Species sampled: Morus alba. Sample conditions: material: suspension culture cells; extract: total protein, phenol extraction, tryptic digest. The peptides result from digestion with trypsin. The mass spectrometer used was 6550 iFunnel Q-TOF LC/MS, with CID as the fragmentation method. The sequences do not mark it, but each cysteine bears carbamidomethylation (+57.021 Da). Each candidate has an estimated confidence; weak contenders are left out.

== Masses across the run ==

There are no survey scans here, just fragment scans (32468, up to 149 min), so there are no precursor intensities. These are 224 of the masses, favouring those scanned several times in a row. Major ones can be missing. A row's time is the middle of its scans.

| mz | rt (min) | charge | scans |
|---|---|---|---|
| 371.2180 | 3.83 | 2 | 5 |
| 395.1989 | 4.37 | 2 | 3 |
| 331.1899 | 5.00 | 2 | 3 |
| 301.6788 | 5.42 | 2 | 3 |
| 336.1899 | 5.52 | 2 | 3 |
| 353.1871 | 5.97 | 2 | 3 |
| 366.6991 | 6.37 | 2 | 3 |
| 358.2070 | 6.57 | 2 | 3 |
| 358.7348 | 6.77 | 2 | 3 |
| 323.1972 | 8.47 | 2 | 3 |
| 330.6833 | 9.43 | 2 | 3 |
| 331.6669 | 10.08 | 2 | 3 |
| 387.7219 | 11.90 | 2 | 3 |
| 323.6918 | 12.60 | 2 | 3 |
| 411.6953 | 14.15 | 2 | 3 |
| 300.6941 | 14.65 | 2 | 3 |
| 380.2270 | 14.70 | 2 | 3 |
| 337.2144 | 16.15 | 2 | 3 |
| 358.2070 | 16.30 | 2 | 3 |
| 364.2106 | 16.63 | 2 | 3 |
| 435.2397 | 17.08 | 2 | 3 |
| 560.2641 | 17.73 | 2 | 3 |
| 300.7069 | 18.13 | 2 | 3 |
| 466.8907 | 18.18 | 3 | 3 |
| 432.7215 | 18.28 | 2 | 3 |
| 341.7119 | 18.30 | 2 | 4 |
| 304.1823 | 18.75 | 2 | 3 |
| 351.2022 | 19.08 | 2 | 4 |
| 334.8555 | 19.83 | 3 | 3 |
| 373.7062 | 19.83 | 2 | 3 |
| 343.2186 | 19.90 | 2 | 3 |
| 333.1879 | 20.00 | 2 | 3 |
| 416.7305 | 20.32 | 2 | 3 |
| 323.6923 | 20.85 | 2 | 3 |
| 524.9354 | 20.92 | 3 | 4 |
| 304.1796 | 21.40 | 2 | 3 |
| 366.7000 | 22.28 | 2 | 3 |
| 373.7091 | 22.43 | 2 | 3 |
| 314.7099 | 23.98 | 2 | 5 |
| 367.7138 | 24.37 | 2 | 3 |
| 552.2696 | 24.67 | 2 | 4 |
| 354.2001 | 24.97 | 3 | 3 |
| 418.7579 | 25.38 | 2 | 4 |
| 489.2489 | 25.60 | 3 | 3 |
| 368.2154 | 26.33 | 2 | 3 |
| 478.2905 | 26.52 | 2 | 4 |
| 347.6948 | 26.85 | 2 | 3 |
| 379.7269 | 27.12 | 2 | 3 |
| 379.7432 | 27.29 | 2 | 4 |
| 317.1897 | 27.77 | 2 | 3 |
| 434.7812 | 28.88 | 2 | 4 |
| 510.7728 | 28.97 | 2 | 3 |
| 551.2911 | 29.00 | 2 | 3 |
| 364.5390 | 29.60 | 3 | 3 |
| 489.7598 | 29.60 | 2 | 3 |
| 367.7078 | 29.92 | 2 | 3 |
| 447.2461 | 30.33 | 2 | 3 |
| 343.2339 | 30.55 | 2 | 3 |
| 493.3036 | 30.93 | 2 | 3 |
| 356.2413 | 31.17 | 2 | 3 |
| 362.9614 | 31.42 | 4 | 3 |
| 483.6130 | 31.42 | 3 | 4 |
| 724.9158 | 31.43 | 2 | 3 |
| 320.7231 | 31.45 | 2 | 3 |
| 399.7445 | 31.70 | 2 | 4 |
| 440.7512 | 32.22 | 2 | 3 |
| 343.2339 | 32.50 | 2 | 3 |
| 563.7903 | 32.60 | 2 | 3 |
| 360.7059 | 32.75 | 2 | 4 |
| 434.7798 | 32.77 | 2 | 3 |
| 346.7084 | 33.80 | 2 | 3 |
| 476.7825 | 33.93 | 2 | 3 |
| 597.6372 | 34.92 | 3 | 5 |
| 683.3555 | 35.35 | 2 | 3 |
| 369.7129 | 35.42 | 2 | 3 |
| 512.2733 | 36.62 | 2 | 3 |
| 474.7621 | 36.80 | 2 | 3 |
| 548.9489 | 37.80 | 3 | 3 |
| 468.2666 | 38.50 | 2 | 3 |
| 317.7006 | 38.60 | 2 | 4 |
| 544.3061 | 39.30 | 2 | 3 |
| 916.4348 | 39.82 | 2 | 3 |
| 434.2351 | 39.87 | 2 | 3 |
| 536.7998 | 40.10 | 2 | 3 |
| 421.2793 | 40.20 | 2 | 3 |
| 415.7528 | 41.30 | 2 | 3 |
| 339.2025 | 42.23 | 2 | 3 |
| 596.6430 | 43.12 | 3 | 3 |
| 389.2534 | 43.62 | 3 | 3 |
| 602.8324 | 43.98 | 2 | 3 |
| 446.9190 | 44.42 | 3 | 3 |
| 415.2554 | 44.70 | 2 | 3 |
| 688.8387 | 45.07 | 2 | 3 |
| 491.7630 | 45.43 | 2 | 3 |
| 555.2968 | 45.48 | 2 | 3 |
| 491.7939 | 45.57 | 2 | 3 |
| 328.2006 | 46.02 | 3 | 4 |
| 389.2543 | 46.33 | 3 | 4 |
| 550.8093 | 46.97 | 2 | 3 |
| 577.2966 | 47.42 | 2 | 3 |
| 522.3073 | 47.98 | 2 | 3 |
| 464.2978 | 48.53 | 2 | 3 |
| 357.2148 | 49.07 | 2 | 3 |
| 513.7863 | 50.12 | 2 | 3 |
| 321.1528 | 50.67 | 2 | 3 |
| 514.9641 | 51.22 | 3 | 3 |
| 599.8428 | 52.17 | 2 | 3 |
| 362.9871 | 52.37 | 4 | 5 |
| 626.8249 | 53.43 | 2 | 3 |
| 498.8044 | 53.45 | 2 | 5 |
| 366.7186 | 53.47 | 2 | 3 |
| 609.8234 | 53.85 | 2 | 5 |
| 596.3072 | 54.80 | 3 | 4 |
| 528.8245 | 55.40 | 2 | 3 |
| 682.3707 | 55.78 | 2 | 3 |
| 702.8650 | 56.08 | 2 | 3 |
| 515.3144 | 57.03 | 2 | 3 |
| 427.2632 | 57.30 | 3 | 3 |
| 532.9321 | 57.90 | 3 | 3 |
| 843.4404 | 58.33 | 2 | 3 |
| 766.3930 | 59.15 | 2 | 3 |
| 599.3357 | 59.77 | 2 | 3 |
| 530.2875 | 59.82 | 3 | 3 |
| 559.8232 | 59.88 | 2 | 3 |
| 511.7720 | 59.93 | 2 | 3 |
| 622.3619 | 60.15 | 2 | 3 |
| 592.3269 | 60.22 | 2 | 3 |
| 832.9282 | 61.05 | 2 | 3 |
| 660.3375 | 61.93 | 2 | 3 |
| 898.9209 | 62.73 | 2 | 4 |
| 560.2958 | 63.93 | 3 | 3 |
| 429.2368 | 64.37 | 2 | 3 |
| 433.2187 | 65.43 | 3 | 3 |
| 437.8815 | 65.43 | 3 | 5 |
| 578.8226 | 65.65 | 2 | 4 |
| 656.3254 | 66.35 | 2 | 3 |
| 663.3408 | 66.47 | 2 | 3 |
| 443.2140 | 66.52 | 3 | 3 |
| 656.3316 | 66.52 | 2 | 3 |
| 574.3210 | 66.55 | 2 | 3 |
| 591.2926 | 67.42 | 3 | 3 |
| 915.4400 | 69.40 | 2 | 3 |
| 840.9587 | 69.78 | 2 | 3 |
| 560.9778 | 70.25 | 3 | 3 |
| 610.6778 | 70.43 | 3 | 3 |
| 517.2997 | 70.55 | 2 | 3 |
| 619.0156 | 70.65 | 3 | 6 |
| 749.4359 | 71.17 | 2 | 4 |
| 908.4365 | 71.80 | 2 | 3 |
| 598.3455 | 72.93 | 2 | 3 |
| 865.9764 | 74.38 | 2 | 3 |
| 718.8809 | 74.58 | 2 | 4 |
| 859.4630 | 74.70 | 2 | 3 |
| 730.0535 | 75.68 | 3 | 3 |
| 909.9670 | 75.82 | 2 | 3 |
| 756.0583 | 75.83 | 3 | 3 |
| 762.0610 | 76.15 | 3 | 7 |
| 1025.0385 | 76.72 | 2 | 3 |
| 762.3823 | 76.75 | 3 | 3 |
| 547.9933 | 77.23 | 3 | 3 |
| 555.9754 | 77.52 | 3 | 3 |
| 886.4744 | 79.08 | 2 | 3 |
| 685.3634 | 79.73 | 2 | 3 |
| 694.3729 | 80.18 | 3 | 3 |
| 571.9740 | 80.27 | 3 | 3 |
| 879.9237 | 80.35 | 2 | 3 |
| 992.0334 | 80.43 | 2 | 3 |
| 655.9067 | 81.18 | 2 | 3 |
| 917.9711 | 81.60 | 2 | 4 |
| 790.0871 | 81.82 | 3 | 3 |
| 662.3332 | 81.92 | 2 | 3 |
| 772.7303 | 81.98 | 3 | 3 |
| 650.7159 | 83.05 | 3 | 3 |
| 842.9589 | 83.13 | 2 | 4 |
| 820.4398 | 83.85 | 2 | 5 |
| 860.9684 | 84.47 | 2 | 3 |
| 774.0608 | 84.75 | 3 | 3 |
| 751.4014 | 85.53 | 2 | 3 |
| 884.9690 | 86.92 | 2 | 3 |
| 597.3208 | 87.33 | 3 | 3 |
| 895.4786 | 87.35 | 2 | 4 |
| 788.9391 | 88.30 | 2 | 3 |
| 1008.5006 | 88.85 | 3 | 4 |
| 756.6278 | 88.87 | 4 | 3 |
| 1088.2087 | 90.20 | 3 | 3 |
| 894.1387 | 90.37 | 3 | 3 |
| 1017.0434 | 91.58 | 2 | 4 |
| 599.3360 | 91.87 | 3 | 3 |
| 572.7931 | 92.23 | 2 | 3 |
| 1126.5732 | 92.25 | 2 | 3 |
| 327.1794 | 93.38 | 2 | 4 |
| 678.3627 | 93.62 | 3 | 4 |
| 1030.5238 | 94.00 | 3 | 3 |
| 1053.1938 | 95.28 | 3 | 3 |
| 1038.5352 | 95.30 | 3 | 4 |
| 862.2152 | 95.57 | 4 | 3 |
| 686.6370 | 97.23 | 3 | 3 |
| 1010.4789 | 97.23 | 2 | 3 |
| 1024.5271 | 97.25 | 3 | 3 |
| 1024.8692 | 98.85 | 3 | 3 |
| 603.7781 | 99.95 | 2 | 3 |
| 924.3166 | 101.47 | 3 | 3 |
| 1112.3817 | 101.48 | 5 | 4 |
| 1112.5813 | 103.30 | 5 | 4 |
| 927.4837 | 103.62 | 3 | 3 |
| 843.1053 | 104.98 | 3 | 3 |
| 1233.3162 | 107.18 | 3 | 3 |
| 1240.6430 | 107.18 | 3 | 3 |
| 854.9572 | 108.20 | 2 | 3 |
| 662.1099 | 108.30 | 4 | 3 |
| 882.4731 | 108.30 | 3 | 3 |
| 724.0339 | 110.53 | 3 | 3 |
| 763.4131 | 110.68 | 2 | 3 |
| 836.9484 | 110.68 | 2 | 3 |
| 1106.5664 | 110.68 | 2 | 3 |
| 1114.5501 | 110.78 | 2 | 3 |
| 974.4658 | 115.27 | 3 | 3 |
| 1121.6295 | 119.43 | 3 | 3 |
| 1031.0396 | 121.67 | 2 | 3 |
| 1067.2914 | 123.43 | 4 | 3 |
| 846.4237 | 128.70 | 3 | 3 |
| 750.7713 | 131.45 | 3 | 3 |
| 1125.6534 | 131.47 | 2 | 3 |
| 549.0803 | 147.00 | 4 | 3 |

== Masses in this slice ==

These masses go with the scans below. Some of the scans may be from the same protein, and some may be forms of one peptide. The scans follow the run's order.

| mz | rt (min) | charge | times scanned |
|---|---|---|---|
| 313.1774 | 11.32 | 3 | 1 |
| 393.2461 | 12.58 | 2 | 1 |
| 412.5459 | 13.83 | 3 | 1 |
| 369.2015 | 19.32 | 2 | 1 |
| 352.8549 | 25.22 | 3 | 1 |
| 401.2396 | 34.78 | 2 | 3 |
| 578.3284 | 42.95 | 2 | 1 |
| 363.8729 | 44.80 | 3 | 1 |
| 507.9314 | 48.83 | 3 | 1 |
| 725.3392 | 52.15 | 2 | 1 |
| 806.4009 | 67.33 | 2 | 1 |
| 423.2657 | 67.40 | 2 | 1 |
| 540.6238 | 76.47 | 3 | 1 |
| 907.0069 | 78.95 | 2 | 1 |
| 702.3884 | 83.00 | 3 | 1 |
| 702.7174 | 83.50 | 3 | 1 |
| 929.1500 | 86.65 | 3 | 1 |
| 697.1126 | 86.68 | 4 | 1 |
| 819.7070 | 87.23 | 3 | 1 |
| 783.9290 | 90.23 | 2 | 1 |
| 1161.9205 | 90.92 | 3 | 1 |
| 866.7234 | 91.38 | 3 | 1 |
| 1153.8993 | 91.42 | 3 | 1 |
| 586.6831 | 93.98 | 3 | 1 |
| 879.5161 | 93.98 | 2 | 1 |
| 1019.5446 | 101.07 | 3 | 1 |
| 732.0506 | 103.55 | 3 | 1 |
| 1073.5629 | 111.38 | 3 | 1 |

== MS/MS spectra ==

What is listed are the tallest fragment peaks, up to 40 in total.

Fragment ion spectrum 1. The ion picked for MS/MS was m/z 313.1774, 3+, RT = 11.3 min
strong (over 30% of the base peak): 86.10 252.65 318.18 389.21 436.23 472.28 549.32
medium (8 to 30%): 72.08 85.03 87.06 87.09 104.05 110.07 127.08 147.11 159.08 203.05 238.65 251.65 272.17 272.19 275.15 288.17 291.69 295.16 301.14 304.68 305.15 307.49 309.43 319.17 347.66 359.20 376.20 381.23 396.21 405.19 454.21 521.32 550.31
Interpretation: HIANLAGNK (confidence 65%)
From: phosphopyruvate hydratase (L484_001983, W9R689, Morus notabilis), if the peptide is right
Fragment assignments:
y1: 147.11
y3: 318.18
y4: 389.21
y5++: 251.65
b4: 436.23
b5: 549.32
b8++: 396.21
imm(L/I): 86.10
imm(H): 110.07

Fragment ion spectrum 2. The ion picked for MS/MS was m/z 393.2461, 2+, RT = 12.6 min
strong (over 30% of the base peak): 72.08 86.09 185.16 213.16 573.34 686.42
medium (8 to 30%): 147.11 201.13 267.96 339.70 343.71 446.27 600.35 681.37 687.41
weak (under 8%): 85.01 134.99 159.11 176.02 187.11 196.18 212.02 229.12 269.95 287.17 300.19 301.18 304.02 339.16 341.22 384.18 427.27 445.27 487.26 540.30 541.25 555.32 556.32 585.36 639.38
Interpretation: VTVK[+43.0058]PAK (confidence 20%); or VTVKPAK[+43.0058] (confidence 15%)
The site of the modification is ambiguous.
From: Subtilisin-like protease (L484_027403, W9R6D5, Morus notabilis), if the peptide is right
Fragment assignments, taking the likeliest candidate:
y1: 147.11
y6: 686.42
y6++: 343.71
b2: 201.13
b3: 300.19
b6: 639.38
imm(V): 72.08

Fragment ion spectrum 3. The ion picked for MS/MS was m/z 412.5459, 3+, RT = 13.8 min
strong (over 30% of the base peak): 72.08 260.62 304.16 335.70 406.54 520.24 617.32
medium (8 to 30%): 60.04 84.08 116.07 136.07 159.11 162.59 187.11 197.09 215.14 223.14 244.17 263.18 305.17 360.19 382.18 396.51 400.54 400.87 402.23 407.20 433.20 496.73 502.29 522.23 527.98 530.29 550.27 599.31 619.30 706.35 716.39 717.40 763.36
Interpretation: KGSSLGSVSEER (confidence 99%)
From: peptidylprolyl isomerase (L484_025337, W9RQL9, Morus notabilis)
Fragment assignments:
y2: 304.16
y3: 433.20
y4: 520.24
y4++: 260.62
y5: 619.30
y6: 706.35
y7: 763.36
y7++: 382.18
b4: 360.19
b6: 530.29
b7: 617.32
b8: 716.39
b7-H2O: 599.31
parent-H2O+++: 406.54
int. SV-CO: 159.11
int. SV: 187.11
imm(V): 72.08
imm(K-NH3): 84.08

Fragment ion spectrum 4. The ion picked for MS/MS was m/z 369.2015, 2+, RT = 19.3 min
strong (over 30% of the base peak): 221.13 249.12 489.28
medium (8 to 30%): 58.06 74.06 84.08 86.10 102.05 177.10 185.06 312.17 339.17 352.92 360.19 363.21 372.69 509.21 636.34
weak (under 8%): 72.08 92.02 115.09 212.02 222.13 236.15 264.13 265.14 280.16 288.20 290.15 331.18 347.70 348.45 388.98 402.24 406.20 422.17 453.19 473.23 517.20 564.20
Interpretation: TFGSGLR (confidence 75%)
From: Nucleoporin Nup188 N-terminal domain-containing protein (L484_024956, W9R6T0, Morus notabilis), if the peptide is right
Fragment assignments:
y2: 288.20
y5: 489.28
y6: 636.34
b2: 249.12
a2: 221.13
parent-H2O++: 360.19
imm(L/I): 86.10

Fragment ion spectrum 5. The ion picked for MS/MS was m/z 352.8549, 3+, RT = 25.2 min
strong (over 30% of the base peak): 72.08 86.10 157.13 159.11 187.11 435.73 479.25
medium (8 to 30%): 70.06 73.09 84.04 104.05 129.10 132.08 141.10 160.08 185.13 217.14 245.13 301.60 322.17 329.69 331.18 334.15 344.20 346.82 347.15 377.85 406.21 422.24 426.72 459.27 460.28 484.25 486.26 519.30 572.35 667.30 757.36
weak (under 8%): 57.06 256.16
Interpretation: no reliable match

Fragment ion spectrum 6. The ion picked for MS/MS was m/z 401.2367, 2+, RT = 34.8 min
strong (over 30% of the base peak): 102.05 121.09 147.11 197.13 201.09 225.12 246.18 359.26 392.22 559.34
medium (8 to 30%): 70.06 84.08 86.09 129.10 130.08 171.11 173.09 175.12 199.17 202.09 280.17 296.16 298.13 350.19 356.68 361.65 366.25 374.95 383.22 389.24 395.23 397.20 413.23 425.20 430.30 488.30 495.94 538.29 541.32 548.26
Interpretation: ELAELVK (confidence 85%)
From: GDP-L-fucose synthase (L484_008567, W9S1Y6, Morus notabilis)
Fragment assignments:
y1: 147.11
y2: 246.18
y3: 359.26
y4: 488.30
y5: 559.34
y5++: 280.17
y1-H2O: 129.10
y1-NH3: 130.08
y5-H2O: 541.32
b2-H2O: 225.12
b3-H2O: 296.16
b4-H2O: 425.20
b5-H2O: 538.29
a1: 102.05
parent-H2O++: 392.22
int. AE-CO: 173.09
int. AE: 201.09
int. AELV: 413.23
imm(K-NH3): 84.08
imm(L/I): 86.09

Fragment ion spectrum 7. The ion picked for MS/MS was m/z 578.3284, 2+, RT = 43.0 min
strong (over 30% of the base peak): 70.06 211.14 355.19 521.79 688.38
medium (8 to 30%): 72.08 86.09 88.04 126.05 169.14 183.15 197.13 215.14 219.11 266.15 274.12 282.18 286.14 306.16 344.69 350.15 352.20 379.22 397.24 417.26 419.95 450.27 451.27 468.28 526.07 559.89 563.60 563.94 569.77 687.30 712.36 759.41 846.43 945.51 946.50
Interpretation: IPVSAPPGVYR (confidence 99%)
From: Neutral ceramidase (L484_023621, W9RS01, Morus notabilis)
Fragment assignments:
y6: 688.38
y6++: 344.69
y7: 759.41
y8: 846.43
y9: 945.51
y10++: 521.79
b2: 211.14
b4: 397.24
b5: 468.28
b5-H2O: 450.27
a2: 183.15
int. PV: 197.13
int. APP: 266.15
imm(P): 70.06
imm(V): 72.08
imm(L/I): 86.09

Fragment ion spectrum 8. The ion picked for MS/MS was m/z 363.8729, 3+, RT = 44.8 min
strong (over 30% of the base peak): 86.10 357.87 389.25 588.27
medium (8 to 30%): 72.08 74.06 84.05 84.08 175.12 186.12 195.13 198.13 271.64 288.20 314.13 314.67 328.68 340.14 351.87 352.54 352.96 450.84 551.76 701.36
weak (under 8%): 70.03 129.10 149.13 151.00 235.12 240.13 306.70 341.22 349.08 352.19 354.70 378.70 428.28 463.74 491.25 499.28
Interpretation: KWTDGLTLR (confidence 98%)
From: 26S proteasome non-ATPase regulatory subunit 14 (L484_003377, W9R085, Morus notabilis)
Fragment assignments:
y1: 175.12
y2: 288.20
y3: 389.25
y3++: 195.13
b5: 588.27
b6: 701.36
parent-H2O+++: 357.87
imm(K-NH3): 84.08
imm(L/I): 86.10

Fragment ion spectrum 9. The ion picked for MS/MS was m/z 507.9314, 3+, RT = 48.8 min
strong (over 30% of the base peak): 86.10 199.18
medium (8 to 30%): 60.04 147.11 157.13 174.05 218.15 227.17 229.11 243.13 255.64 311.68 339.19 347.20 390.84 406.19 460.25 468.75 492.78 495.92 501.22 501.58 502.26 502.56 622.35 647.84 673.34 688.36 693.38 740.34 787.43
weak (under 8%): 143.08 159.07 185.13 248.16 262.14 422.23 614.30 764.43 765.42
Interpretation: IEEELGSAAIYAGAK (confidence 99%)
From: phosphopyruvate hydratase (L484_001983, W9R689, Morus notabilis)
Fragment assignments:
y1: 147.11
y2: 218.15
y6: 622.35
y6++: 311.68
y7: 693.38
y7++: 347.20
y8: 764.43
b2: 243.13
b4: 501.22
b5: 614.30
b7-H2O: 740.34
parent-NH3+++: 502.26
int. SA: 159.07
imm(S): 60.04
imm(L/I): 86.10

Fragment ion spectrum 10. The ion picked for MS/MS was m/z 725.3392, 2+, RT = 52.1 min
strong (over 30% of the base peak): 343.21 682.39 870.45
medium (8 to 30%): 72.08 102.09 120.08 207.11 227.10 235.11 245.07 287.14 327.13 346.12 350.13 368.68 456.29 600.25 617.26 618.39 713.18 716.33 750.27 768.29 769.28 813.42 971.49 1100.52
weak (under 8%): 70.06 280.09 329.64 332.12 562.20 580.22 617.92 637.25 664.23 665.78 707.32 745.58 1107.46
Interpretation: SFDETGMPEIPAR (confidence 99%)
From: Subtilisin-like protease (L484_027403, W9R6D5, Morus notabilis)
Fragment assignments:
y3: 343.21
y4: 456.29
y6: 682.39
y7: 813.42
y8: 870.45
y9: 971.49
y10: 1100.52
b2: 235.11
b3: 350.13
b5: 580.22
b6: 637.25
b7: 768.29
b10: 1107.46
b3-H2O: 332.12
b5-H2O: 562.20
b7-H2O: 750.27
a2: 207.11
parent-H2O++: 716.33
int. PE: 227.10
int. DE: 245.07
int. DET: 346.12
imm(P): 70.06

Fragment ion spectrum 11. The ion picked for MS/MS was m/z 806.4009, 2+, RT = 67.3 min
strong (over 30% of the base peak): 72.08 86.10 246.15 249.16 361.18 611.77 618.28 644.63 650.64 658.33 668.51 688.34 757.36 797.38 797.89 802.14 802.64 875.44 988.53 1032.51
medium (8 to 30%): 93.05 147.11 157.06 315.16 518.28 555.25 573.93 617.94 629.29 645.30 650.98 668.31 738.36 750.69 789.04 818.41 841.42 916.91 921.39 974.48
Interpretation: IYAEM[+15.9949]IGNVMIDAR (confidence 90%)
From: Pyrophosphate--fructose 6-phosphate 1-phosphotransferase subunit beta (PFP-BETA, W9RHD5, Morus notabilis)
Fragment assignments:
y2: 246.15
y3: 361.18
y7: 818.41
y8: 875.44
y9: 988.53
y12++: 668.31
a2: 249.16
parent-H2O++: 797.38
parent-NH3++: 797.89
imm(V): 72.08
imm(L/I): 86.10

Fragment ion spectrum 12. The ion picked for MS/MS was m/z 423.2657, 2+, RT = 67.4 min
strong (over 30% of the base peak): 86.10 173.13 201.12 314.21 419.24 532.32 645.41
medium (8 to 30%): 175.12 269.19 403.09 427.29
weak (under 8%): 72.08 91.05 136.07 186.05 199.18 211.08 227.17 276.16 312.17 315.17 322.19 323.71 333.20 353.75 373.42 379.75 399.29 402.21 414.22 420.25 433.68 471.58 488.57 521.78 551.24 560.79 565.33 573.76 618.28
Interpretation: SLLIPFR (confidence 98%)
From: Glutamate dehydrogenase (L484_017087, W9S9M7, Morus notabilis)
Fragment assignments:
y1: 175.12
y2: 322.19
y3: 419.24
y4: 532.32
y5: 645.41
y6++: 379.75
b2: 201.12
b3: 314.21
b4: 427.29
y3-NH3: 402.21
a2: 173.13
int. LL-CO: 199.18
int. LL: 227.17
imm(L/I): 86.10

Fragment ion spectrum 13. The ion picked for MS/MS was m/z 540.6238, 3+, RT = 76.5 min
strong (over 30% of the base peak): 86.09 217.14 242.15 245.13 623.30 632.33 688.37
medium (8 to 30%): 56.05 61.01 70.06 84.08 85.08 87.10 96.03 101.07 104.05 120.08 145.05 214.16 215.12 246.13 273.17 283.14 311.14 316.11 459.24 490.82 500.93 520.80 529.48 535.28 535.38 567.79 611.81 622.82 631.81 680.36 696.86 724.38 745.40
Interpretation: MLIQMVETELEKR (confidence 90%)
From: Pyrophosphate--fructose 6-phosphate 1-phosphotransferase subunit beta (PFP-BETA, W9RHD5, Morus notabilis)
Fragment assignments:
y4++: 273.17
y9++: 567.79
y10++: 631.81
y11++: 688.37
y11+++: 459.24
b2: 245.13
y10-H2O++: 622.82
y10-NH3++: 623.30
a2: 217.14
imm(K-NH3): 84.08
imm(L/I): 86.09
imm(M): 104.05

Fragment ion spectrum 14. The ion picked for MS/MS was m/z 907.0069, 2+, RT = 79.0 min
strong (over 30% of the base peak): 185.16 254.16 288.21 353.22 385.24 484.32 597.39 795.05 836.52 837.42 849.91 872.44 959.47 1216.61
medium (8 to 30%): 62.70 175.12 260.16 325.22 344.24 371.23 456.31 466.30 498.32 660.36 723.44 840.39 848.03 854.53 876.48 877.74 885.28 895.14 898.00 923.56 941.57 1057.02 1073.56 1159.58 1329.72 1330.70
Interpretation: VIGTLLGSISPDGTVDIR (confidence 99%)
From: Eukaryotic translation initiation factor 3 subunit F (L484_026379, W9RL72, Morus notabilis)
Fragment assignments:
y1: 175.12
y2: 288.21
y6: 660.36
y8: 872.44
y9: 959.47
y11: 1159.58
y12: 1216.61
y13: 1329.72
b4: 371.23
b5: 484.32
b6: 597.39
b9: 854.53
b10: 941.57
b4-H2O: 353.22
b5-H2O: 466.30
b8-H2O: 723.44
b9-H2O: 836.52
b10-H2O: 923.56
a2: 185.16
parent-H2O++: 898.00
int. IGTL: 385.24

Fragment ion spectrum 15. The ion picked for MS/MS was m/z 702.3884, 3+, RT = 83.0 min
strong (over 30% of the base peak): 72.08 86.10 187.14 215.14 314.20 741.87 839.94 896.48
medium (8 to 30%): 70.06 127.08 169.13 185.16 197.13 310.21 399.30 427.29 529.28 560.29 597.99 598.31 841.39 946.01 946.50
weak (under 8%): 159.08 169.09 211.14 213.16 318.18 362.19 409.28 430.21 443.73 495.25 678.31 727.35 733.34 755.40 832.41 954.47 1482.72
Interpretation: TLVLPVPAFNVINGGSHAGNK (confidence 90%)
From: phosphopyruvate hydratase (L484_001983, W9R689, Morus notabilis)
Fragment assignments:
y3: 318.18
y8: 727.35
y9: 841.39
y10: 954.47
y15++: 741.87
y17++: 839.94
y18++: 896.48
y19++: 946.01
b2: 215.14
b3: 314.20
b4: 427.29
b2-H2O: 197.13
b4-H2O: 409.28
a2: 187.14
a4: 399.30
int. LP: 211.14
int. LV: 213.16
int. VLP: 310.21
int. PAFN: 430.21
int. PAFNV: 529.28
imm(P): 70.06
imm(V): 72.08
imm(L/I): 86.10

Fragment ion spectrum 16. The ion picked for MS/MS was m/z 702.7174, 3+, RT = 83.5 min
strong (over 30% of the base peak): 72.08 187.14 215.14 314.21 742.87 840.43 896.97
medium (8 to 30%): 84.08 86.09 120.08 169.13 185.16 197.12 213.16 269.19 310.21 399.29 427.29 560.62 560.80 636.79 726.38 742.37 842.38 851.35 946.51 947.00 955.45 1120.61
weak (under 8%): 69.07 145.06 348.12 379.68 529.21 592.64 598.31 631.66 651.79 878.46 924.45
Relative to scan 15, the neutral mass is about 0.99 Da heavier. The peaks in common include that scan's b2, b3 and b4. Shifted by that mass, divided by the ion's charge: that scan's y9 to 842.38, y10 to 955.45, y15++ to 742.37, y17++ to 840.43, y18++ to 896.97.
Interpretation: TLVLPVPAFNVIN[+0.9840]GGSHAGNK (confidence 75%); or TLVLPVPAFNVINGGSHAGN[+0.9840]K (confidence 10%)
The site of the modification is ambiguous.
From: phosphopyruvate hydratase (L484_001983, W9R689, Morus notabilis)
Fragment assignments, taking the likeliest candidate:
y9: 842.38
y10: 955.45
y15++: 742.37
y17++: 840.43
y18++: 896.97
y19++: 946.51
b2: 215.14
b3: 314.21
b4: 427.29
b2-H2O: 197.12
a2: 187.14
int. GS: 145.06
imm(V): 72.08
imm(K-NH3): 84.08
imm(L/I): 86.09
imm(F): 120.08

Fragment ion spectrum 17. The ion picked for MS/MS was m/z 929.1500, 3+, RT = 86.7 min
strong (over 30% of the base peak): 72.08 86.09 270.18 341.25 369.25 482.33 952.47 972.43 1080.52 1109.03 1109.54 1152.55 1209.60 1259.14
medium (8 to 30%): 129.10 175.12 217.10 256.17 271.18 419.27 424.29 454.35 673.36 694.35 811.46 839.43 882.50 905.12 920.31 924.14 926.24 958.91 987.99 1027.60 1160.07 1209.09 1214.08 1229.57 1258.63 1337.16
Interpretation: IGVVLSGGQAPGGHNVISGIYDYLQDR (confidence 90%)
From: Pyrophosphate--fructose 6-phosphate 1-phosphotransferase subunit beta (PFP-BETA, W9RHD5, Morus notabilis)
Fragment assignments:
y1: 175.12
y5: 694.35
y7: 972.43
y10: 1229.57
y17++: 952.47
y18++: 987.99
y20++: 1080.52
y21++: 1109.03
y22++: 1152.55
y23++: 1209.09
y24++: 1258.63
b3: 270.18
b4: 369.25
b5: 482.33
b9: 811.46
b10: 882.50
a4: 341.25
int. GVV: 256.17
imm(V): 72.08
imm(L/I): 86.09
y21++ 13C: 1109.54
y23++ 13C: 1209.60
y24++ 13C: 1259.14

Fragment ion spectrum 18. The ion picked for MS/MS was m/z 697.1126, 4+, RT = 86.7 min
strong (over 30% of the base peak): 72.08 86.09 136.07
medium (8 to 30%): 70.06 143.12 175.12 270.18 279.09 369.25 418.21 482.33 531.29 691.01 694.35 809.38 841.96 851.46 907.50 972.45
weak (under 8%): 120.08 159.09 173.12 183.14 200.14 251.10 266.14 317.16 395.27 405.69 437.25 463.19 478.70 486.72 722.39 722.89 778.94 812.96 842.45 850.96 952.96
Same neutral mass as scan 17, in a different charge state and at about the same time. Recurring here: scan 17's b3, b4, b5, y1, y5 and y7.
Interpretation: IGVVLSGGQAPGGHNVISGIYDYLQDR (confidence 90%)
From: Pyrophosphate--fructose 6-phosphate 1-phosphotransferase subunit beta (PFP-BETA, W9RHD5, Morus notabilis)
Fragment assignments:
y1: 175.12
y3: 418.21
y4: 531.29
y4++: 266.14
y5: 694.35
y6: 809.38
y7: 972.45
y7++: 486.72
b3: 270.18
b4: 369.25
b5: 482.33
b16++: 722.39
b17++: 778.94
b19++: 850.96
b20++: 907.50
b19-H2O++: 841.96
b19-NH3++: 842.45
a2: 143.12
imm(P): 70.06
imm(V): 72.08
imm(L/I): 86.09
imm(Y): 136.07
b16++ 13C: 722.89
b19++ 13C: 851.46

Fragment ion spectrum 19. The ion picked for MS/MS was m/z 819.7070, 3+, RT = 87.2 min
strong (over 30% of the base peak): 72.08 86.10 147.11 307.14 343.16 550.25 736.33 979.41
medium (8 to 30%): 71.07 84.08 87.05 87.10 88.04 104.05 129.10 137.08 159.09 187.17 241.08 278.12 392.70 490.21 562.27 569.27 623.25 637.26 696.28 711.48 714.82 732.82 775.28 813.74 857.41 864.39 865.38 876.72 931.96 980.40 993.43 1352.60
Interpretation: IDNYMVQQLDGTVNEWGWCK as its M+1 isotope (confidence 80%); or IDNYMVQQ[+0.9840]LDGTVNEWGWCK (confidence 10%); or IDNYMVQ[+0.9840]QLDGTVNEWGWCK (confidence 5%)
A deamidated peptide is hard to tell from a heavier isotope of the unmodified one.
From: phosphopyruvate hydratase (L484_001983, W9R689, Morus notabilis)
Fragment assignments, taking the likeliest candidate:
y1: 147.11
y2: 307.14
y4: 550.25
y6: 865.38
y7: 979.41
y7++: 490.21
y12++: 732.82
b3: 343.16
b5: 637.26
b6: 736.33
b7: 864.39
y1-H2O: 129.10
imm(V): 72.08
imm(L/I): 86.10
imm(N): 87.05
imm(D): 88.04
imm(M): 104.05
imm(W): 159.09
imm(L/I) 13C: 87.10

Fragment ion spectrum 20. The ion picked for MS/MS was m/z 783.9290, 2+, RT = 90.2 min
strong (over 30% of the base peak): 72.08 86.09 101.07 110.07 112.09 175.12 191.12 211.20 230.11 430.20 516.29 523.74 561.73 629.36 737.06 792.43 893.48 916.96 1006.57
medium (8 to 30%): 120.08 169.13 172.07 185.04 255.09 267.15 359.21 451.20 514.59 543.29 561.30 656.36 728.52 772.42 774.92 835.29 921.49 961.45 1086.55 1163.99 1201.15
Interpretation: AFQTLLTYIGNVAR (confidence 90%)
From: UBX domain-containing protein 1 (L484_022030, W9RP67, Morus notabilis)
Fragment assignments:
y1: 175.12
y5: 516.29
y6: 629.36
y7: 792.43
y8: 893.48
y9: 1006.57
b5: 561.30
b4-H2O: 430.20
b5-H2O: 543.29
b6-H2O: 656.36
b8-NH3: 921.49
a2: 191.12
parent-H2O++: 774.92
int. GN: 172.07
imm(V): 72.08
imm(L/I): 86.09
imm(Q): 101.07
imm(F): 120.08

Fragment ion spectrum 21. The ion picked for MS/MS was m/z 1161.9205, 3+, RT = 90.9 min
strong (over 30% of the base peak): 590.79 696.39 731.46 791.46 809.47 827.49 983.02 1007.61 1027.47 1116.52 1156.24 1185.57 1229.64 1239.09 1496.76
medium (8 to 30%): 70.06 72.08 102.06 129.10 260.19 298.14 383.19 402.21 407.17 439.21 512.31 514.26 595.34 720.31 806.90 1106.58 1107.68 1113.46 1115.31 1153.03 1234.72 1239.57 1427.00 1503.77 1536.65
Interpretation: MFAGAGGGALGHPPPDSPTLDSSEQVYISSLALLK (confidence 60%)
From: 26S proteasome non-ATPase regulatory subunit 14 (L484_003377, W9R085, Morus notabilis), if the peptide is right
Fragment assignments:
y2: 260.19
y7: 731.46
y9: 1007.61
y11: 1234.72
y30++: 1503.77
b4: 407.17
b9: 720.31
b12: 1027.47
b26++: 1239.09
y1-H2O: 129.10
b24-H2O++: 1116.52
parent-NH3+++: 1156.24
imm(P): 70.06
imm(V): 72.08
imm(E): 102.06

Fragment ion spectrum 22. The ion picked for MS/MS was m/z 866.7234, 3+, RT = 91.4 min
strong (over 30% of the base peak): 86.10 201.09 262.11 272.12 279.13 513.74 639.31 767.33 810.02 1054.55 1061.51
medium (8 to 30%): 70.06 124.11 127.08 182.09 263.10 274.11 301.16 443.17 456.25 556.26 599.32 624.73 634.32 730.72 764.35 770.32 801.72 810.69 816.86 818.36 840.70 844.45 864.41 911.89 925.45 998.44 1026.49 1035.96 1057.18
Interpretation: unassigned

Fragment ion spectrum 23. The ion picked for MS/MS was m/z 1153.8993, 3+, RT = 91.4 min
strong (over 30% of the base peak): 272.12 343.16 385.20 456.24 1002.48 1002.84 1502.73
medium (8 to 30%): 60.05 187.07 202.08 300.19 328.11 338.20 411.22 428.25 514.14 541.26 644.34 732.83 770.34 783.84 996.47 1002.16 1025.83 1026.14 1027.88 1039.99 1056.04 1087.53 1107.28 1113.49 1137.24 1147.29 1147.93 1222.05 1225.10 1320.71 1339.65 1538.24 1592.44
Interpretation: AEAIAPTEDLPLVDVHYEGTLAETGDIFDTTR (confidence 60%)
From: peptidylprolyl isomerase (L484_025337, W9RQL9, Morus notabilis), if the peptide is right
Fragment assignments:
y22++: 1225.10
y27++: 1502.73
y28++: 1538.24
b3: 272.12
b4: 385.20
b5: 456.24
b13: 1320.71
a5: 428.25

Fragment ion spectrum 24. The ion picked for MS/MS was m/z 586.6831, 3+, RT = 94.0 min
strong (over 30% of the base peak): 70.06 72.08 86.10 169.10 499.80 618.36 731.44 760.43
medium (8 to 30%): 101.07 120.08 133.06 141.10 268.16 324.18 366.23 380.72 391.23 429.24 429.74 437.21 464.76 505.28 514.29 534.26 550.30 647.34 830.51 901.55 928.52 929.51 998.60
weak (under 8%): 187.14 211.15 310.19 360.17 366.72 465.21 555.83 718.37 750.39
Interpretation: IDHALPLPAVLINPFK (confidence 99%)
From: Pyrophosphate--fructose 6-phosphate 1-phosphotransferase subunit beta (PFP-BETA, W9RHD5, Morus notabilis)
Fragment assignments:
y3: 391.23
y4: 505.28
y5: 618.36
y6: 731.44
y6++: 366.23
y7: 830.51
y8: 901.55
y9: 998.60
y9++: 499.80
b4: 437.21
b5: 550.30
b6: 647.34
b6++: 324.18
b7: 760.43
b7++: 380.72
b8++: 429.24
b9: 928.52
b9++: 464.76
b10++: 514.29
int. PA: 169.10
int. PAV: 268.16
imm(P): 70.06
imm(V): 72.08
imm(L/I): 86.10
imm(F): 120.08
b8++ 13C: 429.74

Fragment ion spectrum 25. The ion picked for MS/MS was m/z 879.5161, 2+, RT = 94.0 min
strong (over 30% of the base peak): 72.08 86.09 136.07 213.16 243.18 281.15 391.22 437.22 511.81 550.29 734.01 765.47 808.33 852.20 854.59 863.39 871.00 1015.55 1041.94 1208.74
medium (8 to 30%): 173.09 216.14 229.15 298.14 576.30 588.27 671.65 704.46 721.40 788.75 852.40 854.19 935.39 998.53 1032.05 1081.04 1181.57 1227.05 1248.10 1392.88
Interpretation: IDHALPLPAVLINPFK (confidence 90%)
From: Pyrophosphate--fructose 6-phosphate 1-phosphotransferase subunit beta (PFP-BETA, W9RHD5, Morus notabilis)
Fragment assignments:
y11: 1208.74
y13: 1392.88
y14++: 765.47
b4: 437.22
b5: 550.29
parent-NH3++: 871.00
imm(V): 72.08
imm(L/I): 86.09

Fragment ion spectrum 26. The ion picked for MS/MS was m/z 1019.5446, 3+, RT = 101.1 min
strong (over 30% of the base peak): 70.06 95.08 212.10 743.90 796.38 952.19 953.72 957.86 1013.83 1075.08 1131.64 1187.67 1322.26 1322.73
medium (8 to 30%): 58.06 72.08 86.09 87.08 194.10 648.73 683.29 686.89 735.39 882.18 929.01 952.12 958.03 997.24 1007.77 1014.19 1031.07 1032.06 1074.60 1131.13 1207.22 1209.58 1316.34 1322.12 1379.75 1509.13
Interpretation: SDPNPTALLSFGGTVLNVRPSPVVAAFSSR (confidence 90%)
From: Subtilisin-like protease (L484_027403, W9R6D5, Morus notabilis)
Fragment assignments:
y13++: 686.89
y14++: 743.90
y18++: 929.01
y20++: 1031.07
y21++: 1074.60
y22++: 1131.13
y23++: 1187.67
y26++: 1322.26
y28+++: 952.19
b7: 683.29
b8: 796.38
y14-NH3++: 735.39
imm(P): 70.06
imm(V): 72.08
imm(L/I): 86.09
y22++ 13C: 1131.64

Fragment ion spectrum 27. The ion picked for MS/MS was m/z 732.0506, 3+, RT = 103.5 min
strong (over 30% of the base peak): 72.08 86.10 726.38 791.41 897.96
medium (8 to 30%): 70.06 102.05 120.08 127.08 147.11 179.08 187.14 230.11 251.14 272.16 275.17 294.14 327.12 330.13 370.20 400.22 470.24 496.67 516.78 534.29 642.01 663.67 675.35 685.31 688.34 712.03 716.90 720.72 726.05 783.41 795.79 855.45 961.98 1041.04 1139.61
Interpretation: IGTQDVNDVLTAIDHVIDAGK (confidence 90%)
From: Acylamino-acid-releasing enzyme (L484_010277, W9R9J3, Morus notabilis)
Fragment assignments:
y1: 147.11
y3: 275.17
y11: 1139.61
y17++: 897.96
y18++: 961.98
y19+++: 675.35
y20++: 1041.04
b3: 272.16
b4: 400.22
parent-H2O+++: 726.05
parent-NH3+++: 726.38
int. TQ: 230.11
imm(V): 72.08
imm(L/I): 86.10

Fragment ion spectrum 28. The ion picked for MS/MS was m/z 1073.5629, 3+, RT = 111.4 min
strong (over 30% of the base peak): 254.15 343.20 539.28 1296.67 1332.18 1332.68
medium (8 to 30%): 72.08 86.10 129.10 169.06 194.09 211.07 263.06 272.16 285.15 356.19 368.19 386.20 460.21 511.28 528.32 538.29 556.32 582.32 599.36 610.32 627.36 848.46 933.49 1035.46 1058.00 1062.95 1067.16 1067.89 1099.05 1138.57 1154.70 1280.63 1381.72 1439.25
Interpretation: ASLANVAPWIMTVGAGTLDRDFPAYAVLGNK (confidence 60%)
From: Subtilisin-like protease (L484_027403, W9R6D5, Morus notabilis), if the peptide is right
Fragment assignments:
y24++: 1296.67
y25++: 1332.18
y26++: 1381.72
b3: 272.16
b4: 343.20
b6: 556.32
b7: 627.36
y12-H2O: 1332.68
b3-H2O: 254.15
b6-H2O: 538.29
b6-NH3: 539.28
b7-NH3: 610.32
parent-NH3+++: 1067.89
int. ANVA: 356.19
int. SLAN: 386.20
imm(V): 72.08
imm(L/I): 86.10

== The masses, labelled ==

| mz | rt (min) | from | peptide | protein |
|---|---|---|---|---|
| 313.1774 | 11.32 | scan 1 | HIANLAGNK (uncertain) | phosphopyruvate hydratase (W9R689), if the peptide is right |
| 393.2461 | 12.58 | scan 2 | VTVK[+43.0058]PAK (only a guess) | Subtilisin-like protease (W9R6D5), if the peptide is right |
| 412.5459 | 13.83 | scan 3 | KGSSLGSVSEER | peptidylprolyl isomerase (W9RQL9) |
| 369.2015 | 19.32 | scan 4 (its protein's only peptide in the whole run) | TFGSGLR (uncertain) | Nucleoporin Nup188 N-terminal domain-containing protein (W9R6T0), if the peptide is right (rests on one peptide) |
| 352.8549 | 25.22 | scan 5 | unknown | - |
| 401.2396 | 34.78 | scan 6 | ELAELVK | GDP-L-fucose synthase (W9S1Y6) |
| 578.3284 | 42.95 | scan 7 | IPVSAPPGVYR | Neutral ceramidase (W9RS01) |
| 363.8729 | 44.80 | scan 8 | KWTDGLTLR | 26S proteasome non-ATPase regulatory subunit 14 (W9R085) |
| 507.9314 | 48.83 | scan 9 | IEEELGSAAIYAGAK | phosphopyruvate hydratase (W9R689) |
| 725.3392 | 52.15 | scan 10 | SFDETGMPEIPAR | Subtilisin-like protease (W9R6D5) |
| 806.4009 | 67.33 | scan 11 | IYAEM[+15.9949]IGNVMIDAR | PFP-BETA |
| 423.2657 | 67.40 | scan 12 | SLLIPFR | Glutamate dehydrogenase (W9S9M7) |
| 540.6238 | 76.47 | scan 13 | MLIQMVETELEKR | PFP-BETA |
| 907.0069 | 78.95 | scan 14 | VIGTLLGSISPDGTVDIR | Eukaryotic translation initiation factor 3 subunit F (W9RL72) |
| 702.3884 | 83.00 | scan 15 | TLVLPVPAFNVINGGSHAGNK | phosphopyruvate hydratase (W9R689) |
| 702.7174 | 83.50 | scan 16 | TLVLPVPAFNVIN[+0.9840]GGSHAGNK (site uncertain) | phosphopyruvate hydratase (W9R689) |
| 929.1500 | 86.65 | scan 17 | IGVVLSGGQAPGGHNVISGIYDYLQDR | PFP-BETA |
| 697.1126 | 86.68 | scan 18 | IGVVLSGGQAPGGHNVISGIYDYLQDR | PFP-BETA |
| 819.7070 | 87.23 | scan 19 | IDNYMVQQLDGTVNEWGWCK as its M+1 isotope (uncertain) | phosphopyruvate hydratase (W9R689) |
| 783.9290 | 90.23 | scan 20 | AFQTLLTYIGNVAR | UBX domain-containing protein 1 (W9RP67) |
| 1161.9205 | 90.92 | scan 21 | MFAGAGGGALGHPPPDSPTLDSSEQVYISSLALLK (uncertain) | 26S proteasome non-ATPase regulatory subunit 14 (W9R085), if the peptide is right |
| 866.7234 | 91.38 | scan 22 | unknown | - |
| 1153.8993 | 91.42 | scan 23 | AEAIAPTEDLPLVDVHYEGTLAETGDIFDTTR (uncertain) | peptidylprolyl isomerase (W9RQL9), if the peptide is right |
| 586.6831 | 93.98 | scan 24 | IDHALPLPAVLINPFK | PFP-BETA |
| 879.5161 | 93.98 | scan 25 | IDHALPLPAVLINPFK | PFP-BETA |
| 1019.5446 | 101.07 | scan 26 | SDPNPTALLSFGGTVLNVRPSPVVAAFSSR | Subtilisin-like protease (W9R6D5) |
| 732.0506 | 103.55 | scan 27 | IGTQDVNDVLTAIDHVIDAGK | Acylamino-acid-releasing enzyme (W9R9J3) |
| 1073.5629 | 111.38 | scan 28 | ASLANVAPWIMTVGAGTLDRDFPAYAVLGNK (uncertain) | Subtilisin-like protease (W9R6D5), if the peptide is right |

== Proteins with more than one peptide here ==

- Scans 9, 15, 16 and 19: 3 peptides of phosphopyruvate hydratase (L484_001983, W9R689, Morus notabilis). These scans cover residues 89-108, 147-167 and 397-411 of its 419 residues. Scan 1 may belong here too.
- Scans 10 and 26: 2 peptides of Subtilisin-like protease (L484_027403, W9R6D5, Morus notabilis). These scans cover residues 147-159 and 464-493 of its 761 residues. Scans 2 and 28 may belong here too.
- Scans 11, 13, 17, 18, 24 and 25: 4 peptides of Pyrophosphate--fructose 6-phosphate 1-phosphotransferase subunit beta (PFP-BETA, W9RHD5, Morus notabilis). These scans cover residues 36-51, 96-122, 247-260 and 407-419 of its 565 residues.